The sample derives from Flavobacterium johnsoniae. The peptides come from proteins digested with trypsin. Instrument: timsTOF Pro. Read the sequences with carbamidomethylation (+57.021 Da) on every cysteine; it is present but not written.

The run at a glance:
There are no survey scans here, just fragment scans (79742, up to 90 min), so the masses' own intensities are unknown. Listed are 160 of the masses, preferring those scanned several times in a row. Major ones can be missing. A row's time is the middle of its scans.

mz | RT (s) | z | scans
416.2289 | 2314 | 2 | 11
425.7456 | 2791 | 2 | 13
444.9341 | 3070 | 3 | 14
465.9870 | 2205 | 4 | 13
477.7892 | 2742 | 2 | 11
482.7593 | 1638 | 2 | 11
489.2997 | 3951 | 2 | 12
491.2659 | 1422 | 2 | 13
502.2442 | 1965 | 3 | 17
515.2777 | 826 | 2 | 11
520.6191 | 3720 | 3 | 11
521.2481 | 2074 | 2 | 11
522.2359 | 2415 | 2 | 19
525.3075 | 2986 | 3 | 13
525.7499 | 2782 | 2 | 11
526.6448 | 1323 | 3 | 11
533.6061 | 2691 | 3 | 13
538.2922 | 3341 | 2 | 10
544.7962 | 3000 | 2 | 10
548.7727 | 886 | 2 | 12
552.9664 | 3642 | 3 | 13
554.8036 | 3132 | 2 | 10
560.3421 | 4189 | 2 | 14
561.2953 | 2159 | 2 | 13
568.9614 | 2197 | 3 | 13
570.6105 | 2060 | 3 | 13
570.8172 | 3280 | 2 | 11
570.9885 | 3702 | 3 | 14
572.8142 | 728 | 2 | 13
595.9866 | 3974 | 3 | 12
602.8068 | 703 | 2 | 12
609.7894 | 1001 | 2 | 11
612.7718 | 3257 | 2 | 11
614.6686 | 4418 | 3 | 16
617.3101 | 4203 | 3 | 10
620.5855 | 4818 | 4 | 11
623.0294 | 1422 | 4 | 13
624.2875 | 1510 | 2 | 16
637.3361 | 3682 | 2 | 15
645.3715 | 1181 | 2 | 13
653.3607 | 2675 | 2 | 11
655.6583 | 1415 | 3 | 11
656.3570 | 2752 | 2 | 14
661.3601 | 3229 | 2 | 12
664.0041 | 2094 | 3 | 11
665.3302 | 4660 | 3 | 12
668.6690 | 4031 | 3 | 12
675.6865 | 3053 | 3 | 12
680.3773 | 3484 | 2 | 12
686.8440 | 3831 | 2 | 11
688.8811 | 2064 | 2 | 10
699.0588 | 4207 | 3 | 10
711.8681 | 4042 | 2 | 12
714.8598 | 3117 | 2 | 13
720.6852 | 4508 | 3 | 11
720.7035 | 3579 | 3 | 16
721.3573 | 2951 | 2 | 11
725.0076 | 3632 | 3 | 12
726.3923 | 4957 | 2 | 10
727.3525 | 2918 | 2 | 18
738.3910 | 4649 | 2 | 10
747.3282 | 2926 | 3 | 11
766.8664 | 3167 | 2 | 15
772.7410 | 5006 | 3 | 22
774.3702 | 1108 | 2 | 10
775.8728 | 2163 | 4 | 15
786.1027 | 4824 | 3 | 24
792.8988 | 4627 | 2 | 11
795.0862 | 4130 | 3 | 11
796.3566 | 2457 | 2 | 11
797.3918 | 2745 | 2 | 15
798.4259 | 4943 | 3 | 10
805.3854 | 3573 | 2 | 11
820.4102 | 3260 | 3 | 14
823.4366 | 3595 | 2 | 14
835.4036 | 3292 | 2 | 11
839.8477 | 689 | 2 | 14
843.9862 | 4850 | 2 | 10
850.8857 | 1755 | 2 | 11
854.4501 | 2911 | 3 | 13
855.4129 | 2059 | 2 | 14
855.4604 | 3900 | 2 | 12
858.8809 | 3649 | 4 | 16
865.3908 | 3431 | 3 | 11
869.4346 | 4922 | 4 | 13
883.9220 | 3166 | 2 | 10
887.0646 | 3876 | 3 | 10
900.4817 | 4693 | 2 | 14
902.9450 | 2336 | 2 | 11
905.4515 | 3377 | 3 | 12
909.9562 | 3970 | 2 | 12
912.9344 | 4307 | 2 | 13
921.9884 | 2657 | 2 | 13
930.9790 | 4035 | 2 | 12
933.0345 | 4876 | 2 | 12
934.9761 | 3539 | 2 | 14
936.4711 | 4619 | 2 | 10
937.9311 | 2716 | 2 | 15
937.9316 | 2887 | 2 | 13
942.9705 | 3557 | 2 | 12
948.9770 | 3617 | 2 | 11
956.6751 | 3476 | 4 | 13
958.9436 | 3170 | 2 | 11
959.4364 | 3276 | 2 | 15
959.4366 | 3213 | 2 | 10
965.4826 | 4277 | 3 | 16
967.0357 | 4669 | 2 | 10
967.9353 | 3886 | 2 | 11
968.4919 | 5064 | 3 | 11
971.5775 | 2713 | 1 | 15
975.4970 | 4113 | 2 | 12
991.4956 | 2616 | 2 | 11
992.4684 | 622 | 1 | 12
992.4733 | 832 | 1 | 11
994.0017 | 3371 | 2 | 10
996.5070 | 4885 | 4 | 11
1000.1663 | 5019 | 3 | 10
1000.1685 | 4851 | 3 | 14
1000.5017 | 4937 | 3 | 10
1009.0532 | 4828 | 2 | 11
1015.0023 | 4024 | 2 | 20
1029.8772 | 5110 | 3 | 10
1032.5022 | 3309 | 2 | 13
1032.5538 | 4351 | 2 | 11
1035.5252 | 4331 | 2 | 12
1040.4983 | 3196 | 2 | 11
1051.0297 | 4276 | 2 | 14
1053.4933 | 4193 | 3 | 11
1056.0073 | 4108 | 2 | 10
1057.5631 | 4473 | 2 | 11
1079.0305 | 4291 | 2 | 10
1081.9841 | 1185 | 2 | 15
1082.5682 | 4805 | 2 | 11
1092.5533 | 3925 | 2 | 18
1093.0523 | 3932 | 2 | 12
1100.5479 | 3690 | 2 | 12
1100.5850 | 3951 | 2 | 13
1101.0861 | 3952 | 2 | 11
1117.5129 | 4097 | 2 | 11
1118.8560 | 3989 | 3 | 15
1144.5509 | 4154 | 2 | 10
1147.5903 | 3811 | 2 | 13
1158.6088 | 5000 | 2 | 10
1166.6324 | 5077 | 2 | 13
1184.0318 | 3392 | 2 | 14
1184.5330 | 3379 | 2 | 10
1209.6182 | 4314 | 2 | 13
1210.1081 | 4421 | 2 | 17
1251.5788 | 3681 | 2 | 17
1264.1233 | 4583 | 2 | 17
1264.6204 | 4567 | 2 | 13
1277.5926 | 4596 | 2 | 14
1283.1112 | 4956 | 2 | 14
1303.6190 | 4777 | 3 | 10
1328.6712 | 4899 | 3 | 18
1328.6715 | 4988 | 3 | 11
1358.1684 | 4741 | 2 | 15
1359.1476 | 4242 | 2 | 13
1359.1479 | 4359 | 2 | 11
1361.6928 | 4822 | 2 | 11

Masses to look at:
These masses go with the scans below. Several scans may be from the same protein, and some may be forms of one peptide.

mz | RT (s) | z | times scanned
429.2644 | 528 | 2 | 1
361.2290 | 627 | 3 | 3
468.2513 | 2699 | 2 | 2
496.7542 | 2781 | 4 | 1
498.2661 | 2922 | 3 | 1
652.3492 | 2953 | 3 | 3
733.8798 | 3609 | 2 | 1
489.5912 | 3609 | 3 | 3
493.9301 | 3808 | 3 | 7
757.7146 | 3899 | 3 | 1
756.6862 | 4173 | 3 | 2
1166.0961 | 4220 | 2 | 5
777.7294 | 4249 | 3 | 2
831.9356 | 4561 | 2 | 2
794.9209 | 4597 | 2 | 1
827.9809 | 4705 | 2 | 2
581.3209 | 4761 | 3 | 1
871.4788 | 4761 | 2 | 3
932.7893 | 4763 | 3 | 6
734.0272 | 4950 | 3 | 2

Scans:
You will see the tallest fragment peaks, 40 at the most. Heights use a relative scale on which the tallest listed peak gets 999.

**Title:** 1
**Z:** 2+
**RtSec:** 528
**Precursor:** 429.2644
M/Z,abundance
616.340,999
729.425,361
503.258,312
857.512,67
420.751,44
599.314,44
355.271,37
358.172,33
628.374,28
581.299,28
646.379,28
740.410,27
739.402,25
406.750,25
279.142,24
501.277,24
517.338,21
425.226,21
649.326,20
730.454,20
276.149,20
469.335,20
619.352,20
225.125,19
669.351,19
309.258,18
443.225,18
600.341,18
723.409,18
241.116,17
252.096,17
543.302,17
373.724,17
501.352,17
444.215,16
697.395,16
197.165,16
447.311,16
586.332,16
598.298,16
Fragment ions: y4 503.258; y5 616.340; y6 729.425; b3 355.271; y3-NH3 358.172; y5-NH3 599.314; precursor-NH3++ 420.751
Candidates: {"KILQAER": "95%"}
Source protein: DNA topoisomerase (ATP-hydrolyzing) (SAMN05444388_105218, A0A1M5P320)

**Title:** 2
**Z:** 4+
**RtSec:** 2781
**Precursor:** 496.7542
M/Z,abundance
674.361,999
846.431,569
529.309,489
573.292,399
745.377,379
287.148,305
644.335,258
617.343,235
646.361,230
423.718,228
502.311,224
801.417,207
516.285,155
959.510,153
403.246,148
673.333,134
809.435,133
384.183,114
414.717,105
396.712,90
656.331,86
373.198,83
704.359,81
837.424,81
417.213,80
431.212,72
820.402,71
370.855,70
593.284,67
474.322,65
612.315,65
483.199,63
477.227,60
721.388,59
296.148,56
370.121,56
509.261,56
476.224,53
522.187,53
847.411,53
Fragment ions: nothing assigned
Candidates: unidentified

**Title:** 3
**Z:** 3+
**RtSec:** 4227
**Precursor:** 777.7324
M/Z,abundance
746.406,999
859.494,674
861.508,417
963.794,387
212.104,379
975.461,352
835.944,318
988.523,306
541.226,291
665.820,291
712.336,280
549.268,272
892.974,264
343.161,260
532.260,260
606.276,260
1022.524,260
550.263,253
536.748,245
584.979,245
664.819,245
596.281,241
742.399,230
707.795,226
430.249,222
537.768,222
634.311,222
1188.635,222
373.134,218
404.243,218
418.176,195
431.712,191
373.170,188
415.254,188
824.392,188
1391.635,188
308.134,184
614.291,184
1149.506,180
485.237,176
Fragment ions: y4 404.243; y7 746.406; y8 859.494; y8++ 430.249; y9 988.523; y11 1188.635; b5 549.268; b9 975.461; int NLD 343.161; int DSAV 373.170
Candidates: {"IGTYNPNTNPATVELNLDSAVK": "90%"}
Source protein: Small ribosomal subunit protein bS16 (rpsP, A5FKD9)

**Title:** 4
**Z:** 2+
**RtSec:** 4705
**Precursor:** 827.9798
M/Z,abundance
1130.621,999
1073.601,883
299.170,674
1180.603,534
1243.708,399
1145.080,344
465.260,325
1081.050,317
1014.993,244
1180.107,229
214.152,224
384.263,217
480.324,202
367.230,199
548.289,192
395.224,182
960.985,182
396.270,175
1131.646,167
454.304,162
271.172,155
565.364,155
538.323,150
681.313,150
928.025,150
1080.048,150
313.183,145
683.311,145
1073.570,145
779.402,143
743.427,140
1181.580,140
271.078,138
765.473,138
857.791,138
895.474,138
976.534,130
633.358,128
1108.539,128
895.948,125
Fragment ions: y9 976.534; y10 1073.601; y11 1130.621; y12 1243.708; b3 299.170; b4-NH3 395.224; a3 271.172
Candidates: {"VAQIIGPVVDVVFNGK": "90%"}
Source protein: ATP synthase subunit beta (atpD, A5FLS1)

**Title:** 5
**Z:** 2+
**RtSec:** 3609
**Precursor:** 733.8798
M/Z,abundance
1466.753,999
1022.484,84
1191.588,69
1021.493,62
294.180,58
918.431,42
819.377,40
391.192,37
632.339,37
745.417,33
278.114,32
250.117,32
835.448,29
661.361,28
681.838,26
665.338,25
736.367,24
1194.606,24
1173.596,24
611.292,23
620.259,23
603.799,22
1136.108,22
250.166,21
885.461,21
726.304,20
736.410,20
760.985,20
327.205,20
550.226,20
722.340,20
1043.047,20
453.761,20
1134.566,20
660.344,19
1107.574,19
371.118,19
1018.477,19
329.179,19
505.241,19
Fragment ions: y2 294.180; y6 722.340; y9 1021.493; y10 1134.566; y11 1191.588; y12++ 660.344; b6 632.339; b7 745.417; b11 1173.596; precursor 1466.753
Candidates: {"FKGLGEISPDEFK": "99%"}
Source protein: DNA topoisomerase (ATP-hydrolyzing) (SAMN05444388_105218, A0A1M5P320)

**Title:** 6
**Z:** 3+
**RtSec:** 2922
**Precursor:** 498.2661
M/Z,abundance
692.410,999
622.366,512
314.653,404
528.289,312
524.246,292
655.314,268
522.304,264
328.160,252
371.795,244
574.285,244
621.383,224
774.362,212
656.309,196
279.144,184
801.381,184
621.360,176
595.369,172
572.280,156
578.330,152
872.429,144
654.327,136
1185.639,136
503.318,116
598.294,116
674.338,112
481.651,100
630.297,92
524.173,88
Fragment ions: y4 522.304; y5 621.383; y6 692.410; b5 572.280; b7 801.381; b8 872.429; b6-H2O 655.314; b6-NH3 656.309; b6-H2O++ 328.160
Candidates: {"SRDVNTQAVFSLR": "90%"}
Source protein: DNA topoisomerase (ATP-hydrolyzing) (SAMN05444388_105218, A0A1M5P320)

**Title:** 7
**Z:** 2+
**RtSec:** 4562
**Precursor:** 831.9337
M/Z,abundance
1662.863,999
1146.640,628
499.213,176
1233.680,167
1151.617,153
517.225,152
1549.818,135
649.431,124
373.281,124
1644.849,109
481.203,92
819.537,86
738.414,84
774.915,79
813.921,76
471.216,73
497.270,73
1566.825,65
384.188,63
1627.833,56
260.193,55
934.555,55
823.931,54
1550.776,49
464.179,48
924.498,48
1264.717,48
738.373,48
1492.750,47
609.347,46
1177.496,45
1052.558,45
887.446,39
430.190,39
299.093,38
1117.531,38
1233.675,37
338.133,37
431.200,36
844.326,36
Fragment ions: y2 260.193; y3 373.281; y5 649.431; y7 819.537; y8 934.555; y10 1146.640; y11 1233.675; y14 1492.750; b5 430.190; b6 517.225; b9 844.326; b12 1177.496; y14-NH3++ 738.373; b6-H2O 499.213; precursor 1662.863
Candidates: {"LGDGSSPDDGIYILLK": "99%"}
Source protein: DNA topoisomerase (ATP-hydrolyzing) (SAMN05444388_105218, A0A1M5P320)

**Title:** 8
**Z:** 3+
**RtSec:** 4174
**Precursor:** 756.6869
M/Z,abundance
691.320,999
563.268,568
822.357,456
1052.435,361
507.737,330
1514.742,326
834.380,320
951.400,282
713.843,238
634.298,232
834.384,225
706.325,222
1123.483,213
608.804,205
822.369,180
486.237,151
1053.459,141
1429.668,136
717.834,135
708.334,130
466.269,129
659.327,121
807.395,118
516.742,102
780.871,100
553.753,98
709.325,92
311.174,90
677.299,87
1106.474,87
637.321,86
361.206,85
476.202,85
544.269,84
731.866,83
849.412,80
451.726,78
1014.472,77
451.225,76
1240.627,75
Fragment ions: y4 563.268; y5 634.298; y6 691.320; y7 822.357; y8 951.400; y8++ 476.202; y9 1052.435; y10 1123.483; y13++ 717.834; b5 486.237; b7 706.325; b8 834.380; y10-NH3 1106.474; y13-NH3++ 709.325; b10-H2O 1014.472; b14-NH3 1429.668
Candidates: {"MPSAVGYQPTLATEMGAMQER": "99%"}
Source protein: ATP synthase subunit beta (atpD, A5FLS1)

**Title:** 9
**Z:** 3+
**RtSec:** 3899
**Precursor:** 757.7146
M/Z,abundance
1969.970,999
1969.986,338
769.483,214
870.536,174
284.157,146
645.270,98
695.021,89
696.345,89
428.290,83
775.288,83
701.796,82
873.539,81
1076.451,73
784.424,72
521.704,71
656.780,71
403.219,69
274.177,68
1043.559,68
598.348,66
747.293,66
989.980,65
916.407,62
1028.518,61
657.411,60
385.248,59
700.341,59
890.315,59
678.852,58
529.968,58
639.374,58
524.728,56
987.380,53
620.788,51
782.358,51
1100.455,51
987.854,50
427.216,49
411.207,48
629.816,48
Fragment ions: y4 428.290; y7 769.483; y7++ 385.248; y8 870.536; y11++ 598.348; y17 1969.970; y18+++ 695.021; b8 916.407; b9 1076.451; y6-NH3 639.374; b3-H2O 284.157; a3 274.177; int PDIT 427.216; int PCKNDC 775.288
Candidates: {"STIPCKNDCPDITIEVPIAK": "90%"}
Source protein: DUF3298/DUF4163 domain-containing protein (SAMN05444388_109103, A0A1M5S322)

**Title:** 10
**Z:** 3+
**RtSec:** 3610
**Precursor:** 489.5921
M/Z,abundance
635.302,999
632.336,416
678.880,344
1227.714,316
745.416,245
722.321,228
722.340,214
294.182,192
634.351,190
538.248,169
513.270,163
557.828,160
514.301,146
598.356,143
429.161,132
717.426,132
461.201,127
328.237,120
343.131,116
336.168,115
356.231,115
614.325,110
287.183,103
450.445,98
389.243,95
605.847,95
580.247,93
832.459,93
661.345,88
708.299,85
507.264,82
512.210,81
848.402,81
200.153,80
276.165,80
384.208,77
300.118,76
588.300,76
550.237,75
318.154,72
The same neutral mass as scan 5, in a different charge state and at about the same time. The peaks in common include that scan's b6, b7, y2 and y6.
Fragment ions: y2 294.182; y4 538.248; y5 635.302; y5++ 318.154; y6 722.340; b2 276.165; b6 632.336; b7 745.416; b8 832.459; b6-H2O 614.325; a7 717.426; int SPD 300.118; int KGLG 356.231; int SPDE 429.161
Candidates: {"FKGLGEISPDEFK": "99%"}
Source protein: DNA topoisomerase (ATP-hydrolyzing) (SAMN05444388_105218, A0A1M5P320)

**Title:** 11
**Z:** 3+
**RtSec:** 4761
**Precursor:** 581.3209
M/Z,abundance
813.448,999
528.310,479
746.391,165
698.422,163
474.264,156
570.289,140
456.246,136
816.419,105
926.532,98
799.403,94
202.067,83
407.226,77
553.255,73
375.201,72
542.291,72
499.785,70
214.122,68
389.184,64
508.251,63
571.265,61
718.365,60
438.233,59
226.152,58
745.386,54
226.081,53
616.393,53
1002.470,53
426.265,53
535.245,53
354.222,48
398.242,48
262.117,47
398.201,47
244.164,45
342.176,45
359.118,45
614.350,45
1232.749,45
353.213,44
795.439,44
Fragment ions: y2 244.164; y5 528.310; y7 698.422; y8 813.448; y8++ 407.226; y9 926.532; b3 375.201; b4 474.264; b7 745.386; b8 816.419; y2-H2O 226.152; y8-H2O 795.439; b8-NH3 799.403; int FN 262.117; int GLGN 342.176
Candidates: {"LFNVVGDAIDGLGNLPK": "99%"}
Source protein: ATP synthase subunit beta (atpD, A5FLS1)

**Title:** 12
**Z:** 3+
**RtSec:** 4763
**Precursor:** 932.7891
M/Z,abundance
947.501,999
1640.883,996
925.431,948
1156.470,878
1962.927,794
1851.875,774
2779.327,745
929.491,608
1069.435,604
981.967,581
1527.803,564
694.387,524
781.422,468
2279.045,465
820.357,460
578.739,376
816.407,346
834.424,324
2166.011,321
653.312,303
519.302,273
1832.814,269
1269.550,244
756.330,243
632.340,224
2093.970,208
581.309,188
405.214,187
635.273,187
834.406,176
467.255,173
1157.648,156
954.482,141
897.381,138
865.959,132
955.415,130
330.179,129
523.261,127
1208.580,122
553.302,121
Fragment ions: nothing assigned
Candidates: not identified
Several fragments fit a peptide of similar m/z: FSIGINAMLPIQQNLSNGNMEANYR/3 at m/z 932.46, with b4 405.214; y4 523.261; b6 632.340; b9 947.501; b14 1527.803; b15 1640.883

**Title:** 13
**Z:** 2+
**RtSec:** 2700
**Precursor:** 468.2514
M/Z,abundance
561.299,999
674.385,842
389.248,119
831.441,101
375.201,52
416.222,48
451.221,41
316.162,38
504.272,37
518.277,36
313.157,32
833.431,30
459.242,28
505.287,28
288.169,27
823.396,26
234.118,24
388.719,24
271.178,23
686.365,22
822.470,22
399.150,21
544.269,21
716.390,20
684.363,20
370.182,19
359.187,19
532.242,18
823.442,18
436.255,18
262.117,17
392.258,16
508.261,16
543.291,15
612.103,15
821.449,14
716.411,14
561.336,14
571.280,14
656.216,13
Fragment ions: y3 389.248; y4 504.272; y5 561.299; y6 674.385; y7 821.449; b2 262.117; b3 375.201; y2-NH3 271.178; y5-H2O 543.291; y5-NH3 544.269; precursor-H2O++ 459.242
Candidates: {"NFIGDTIR": "99%"}
Source protein: DNA topoisomerase (ATP-hydrolyzing) (SAMN05444388_105218, A0A1M5P320)

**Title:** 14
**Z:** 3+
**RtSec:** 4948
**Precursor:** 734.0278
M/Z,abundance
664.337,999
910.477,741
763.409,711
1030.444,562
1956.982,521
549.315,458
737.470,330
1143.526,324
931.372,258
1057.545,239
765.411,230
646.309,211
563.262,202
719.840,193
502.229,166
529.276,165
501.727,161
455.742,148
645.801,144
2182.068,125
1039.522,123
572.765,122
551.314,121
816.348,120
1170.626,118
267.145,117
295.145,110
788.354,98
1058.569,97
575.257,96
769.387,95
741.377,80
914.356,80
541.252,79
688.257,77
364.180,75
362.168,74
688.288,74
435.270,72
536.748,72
Fragment ions: y3 435.270; y4 549.315; y5 664.337; y6 763.409; y7 910.477; y7++ 455.742; y8 1057.545; y8++ 529.276; y9 1170.626; y17 1956.982; b8 688.257; b9 816.348; b10 931.372; b11 1030.444; b12 1143.526; b13++ 645.801; b12-H2O++ 563.262; a9 788.354; int FF 295.145; int FVD 362.168
Candidates: {"DGAGSDQGKDVLFFVDNIFR": "99%"}
Source protein: ATP synthase subunit beta (atpD, A5FLS1)

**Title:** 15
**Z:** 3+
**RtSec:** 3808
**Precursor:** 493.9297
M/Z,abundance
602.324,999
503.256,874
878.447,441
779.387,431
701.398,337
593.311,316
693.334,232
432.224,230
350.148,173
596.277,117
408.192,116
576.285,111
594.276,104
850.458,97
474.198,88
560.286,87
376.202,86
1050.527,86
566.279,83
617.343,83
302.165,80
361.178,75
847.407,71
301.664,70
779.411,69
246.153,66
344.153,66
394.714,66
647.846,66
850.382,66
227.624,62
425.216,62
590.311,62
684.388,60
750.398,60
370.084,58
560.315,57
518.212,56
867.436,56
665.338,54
Fragment ions: y2 246.153; y3 361.178; y4 432.224; y5 503.256; y6 602.324; y6++ 301.664; y7 701.398; y9 1050.527; b5 593.311; b6 779.387; b7 878.447; y3-NH3 344.153; y10-H2O++ 590.311; b5-NH3 576.285; a7 850.458; int YW 350.148; int PFY 408.192; int PFYWV 693.334
Candidates: {"GKPFYWVVAADAR": "99%"}
Source protein: Small ribosomal subunit protein bS16 (rpsP, A5FKD9)

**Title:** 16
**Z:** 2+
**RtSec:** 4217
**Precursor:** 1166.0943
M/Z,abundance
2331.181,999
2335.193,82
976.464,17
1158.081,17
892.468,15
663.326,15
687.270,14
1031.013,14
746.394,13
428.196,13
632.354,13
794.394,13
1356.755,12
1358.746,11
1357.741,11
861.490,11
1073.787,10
Fragment ions: y6 632.354; y7 746.394; y13 1356.755; precursor 2331.181
Candidates: {"IGTYNPNTNPATVELNLDSAVK": "60%", "something unlisted": "40%"}
Source protein: Small ribosomal subunit protein bS16 (rpsP, A5FKD9), if the peptide is right

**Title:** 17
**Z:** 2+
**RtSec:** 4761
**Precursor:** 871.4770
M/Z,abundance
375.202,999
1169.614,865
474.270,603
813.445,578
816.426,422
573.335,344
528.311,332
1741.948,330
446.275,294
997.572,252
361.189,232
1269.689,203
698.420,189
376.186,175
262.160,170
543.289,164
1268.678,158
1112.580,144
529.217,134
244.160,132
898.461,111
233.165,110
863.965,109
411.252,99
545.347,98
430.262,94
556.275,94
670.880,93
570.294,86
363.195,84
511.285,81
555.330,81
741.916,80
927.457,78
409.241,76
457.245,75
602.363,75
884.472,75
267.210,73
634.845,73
The same neutral mass as scan 11, in a different charge state and at about the same time. Recurring here: scan 11's b3, b4, b8, y5, y7 and y8.
Fragment ions: y5 528.311; y7 698.420; y8 813.445; y10 997.572; y11 1112.580; y12 1169.614; y13 1268.678; y13++ 634.845; b3 375.202; b4 474.270; b5 573.335; b8 816.426; y5-NH3 511.285; b4-NH3 457.245; b5-H2O 555.330; a2 233.165; a4 446.275; a5 545.347; precursor 1741.948; int FNV 361.189; y13 isotope 1269.689
Candidates: {"LFNVVGDAIDGLGNLPK": "99%"}
Source protein: ATP synthase subunit beta (atpD, A5FLS1)

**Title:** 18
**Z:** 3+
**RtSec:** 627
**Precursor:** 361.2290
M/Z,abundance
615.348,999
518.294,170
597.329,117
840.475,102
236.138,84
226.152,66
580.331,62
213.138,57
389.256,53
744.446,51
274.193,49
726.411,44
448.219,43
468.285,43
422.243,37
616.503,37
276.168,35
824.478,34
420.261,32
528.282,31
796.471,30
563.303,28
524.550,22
Fragment ions: y2 276.168; y3 389.256; y4 518.294; y5 615.348; y5-H2O 597.329; y6-NH3 726.411
Candidates: {"LKPKPEITR": "99%"}
Source protein: DNA topoisomerase (ATP-hydrolyzing) (SAMN05444388_105218, A0A1M5P320)

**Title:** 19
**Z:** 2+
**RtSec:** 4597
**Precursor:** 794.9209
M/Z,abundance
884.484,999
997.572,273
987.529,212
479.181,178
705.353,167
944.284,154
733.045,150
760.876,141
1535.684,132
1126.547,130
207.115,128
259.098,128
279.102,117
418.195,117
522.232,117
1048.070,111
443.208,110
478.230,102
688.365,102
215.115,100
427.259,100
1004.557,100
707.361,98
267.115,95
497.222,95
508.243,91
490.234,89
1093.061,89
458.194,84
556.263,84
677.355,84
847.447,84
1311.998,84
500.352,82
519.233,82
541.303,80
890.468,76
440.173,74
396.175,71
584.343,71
Fragment ions: y6 688.365; y8 884.484; y9 997.572; b2 279.102; b6 705.353; y2-NH3 215.115; a6 677.355; int LEAI 427.259
Candidates: {"YDLEAIPVVDELGR": "90%"}
Source protein: Magnesium transporter MgtE (SAMN05444388_10835, A0A1M6PBQ9)

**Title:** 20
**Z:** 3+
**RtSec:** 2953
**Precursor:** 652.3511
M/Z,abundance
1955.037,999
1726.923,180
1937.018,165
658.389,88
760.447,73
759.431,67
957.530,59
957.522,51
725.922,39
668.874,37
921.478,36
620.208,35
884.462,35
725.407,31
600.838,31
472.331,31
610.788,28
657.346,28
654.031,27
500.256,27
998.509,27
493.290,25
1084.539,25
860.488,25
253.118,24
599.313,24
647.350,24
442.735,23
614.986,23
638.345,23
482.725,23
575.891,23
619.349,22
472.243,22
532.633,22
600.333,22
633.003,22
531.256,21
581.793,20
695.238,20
Fragment ions: y4 472.331; y6 658.389; y7 759.431; y8 860.488; y9 957.530; y11++ 600.333; y12++ 668.874; y13++ 725.407; y15 1726.923; y16++ 921.478; b7 884.462; b7++ 442.735; b8 998.509; precursor 1955.037; int LHKN 493.290; y11++ isotope 600.838
Candidates: {"LDNYLHKNPTTADALLR": "99%"}
Source protein: DNA topoisomerase (ATP-hydrolyzing) (SAMN05444388_105218, A0A1M5P320)

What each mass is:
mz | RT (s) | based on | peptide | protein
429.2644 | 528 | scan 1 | KILQAER | DNA topoisomerase (ATP-hydrolyzing) (A0A1M5P320)
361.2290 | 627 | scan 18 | LKPKPEITR | DNA topoisomerase (ATP-hydrolyzing) (A0A1M5P320)
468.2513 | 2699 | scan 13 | NFIGDTIR | DNA topoisomerase (ATP-hydrolyzing) (A0A1M5P320)
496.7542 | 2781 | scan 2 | unlabelled | -
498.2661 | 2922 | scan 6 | SRDVNTQAVFSLR | DNA topoisomerase (ATP-hydrolyzing) (A0A1M5P320)
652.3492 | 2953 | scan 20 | LDNYLHKNPTTADALLR | DNA topoisomerase (ATP-hydrolyzing) (A0A1M5P320)
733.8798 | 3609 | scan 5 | FKGLGEISPDEFK | DNA topoisomerase (ATP-hydrolyzing) (A0A1M5P320)
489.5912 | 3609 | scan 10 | FKGLGEISPDEFK | DNA topoisomerase (ATP-hydrolyzing) (A0A1M5P320)
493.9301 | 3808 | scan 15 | GKPFYWVVAADAR | rpsP
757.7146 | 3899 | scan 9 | STIPCKNDCPDITIEVPIAK | DUF3298/DUF4163 domain-containing protein (A0A1M5S322)
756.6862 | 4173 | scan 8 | MPSAVGYQPTLATEMGAMQER | atpD
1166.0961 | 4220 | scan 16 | IGTYNPNTNPATVELNLDSAVK (uncertain) | rpsP, if the peptide is right
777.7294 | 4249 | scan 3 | IGTYNPNTNPATVELNLDSAVK | rpsP
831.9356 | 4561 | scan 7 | LGDGSSPDDGIYILLK | DNA topoisomerase (ATP-hydrolyzing) (A0A1M5P320)
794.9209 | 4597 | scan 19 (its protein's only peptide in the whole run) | YDLEAIPVVDELGR | Magnesium transporter MgtE (A0A1M6PBQ9) (rests on one peptide)
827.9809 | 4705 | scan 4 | VAQIIGPVVDVVFNGK | atpD
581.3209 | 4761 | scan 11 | LFNVVGDAIDGLGNLPK | atpD
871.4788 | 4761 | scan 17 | LFNVVGDAIDGLGNLPK | atpD
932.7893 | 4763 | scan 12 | unlabelled | -
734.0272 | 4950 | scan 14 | DGAGSDQGKDVLFFVDNIFR | atpD

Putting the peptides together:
- Scans 1, 5, 6, 7, 10, 13, 18 and 20: 7 peptides of DNA topoisomerase (ATP-hydrolyzing) (SAMN05444388_105218, A0A1M5P320). These scans cover residues 32-47, 345-368, 429-441 and 548-577 of its 622 residues.
- Scans 3 and 15: 2 peptides of Small ribosomal subunit protein bS16 (rpsP, A5FKD9). These scans cover residues 14-26 and 37-58 of its 188 residues. Scan 16 may belong here too.
- Scans 4, 8, 11, 14 and 17: 4 peptides of ATP synthase subunit beta (atpD, A5FLS1). These scans cover residues 8-23, 93-109, 267-286 and 301-321 of its 503 residues.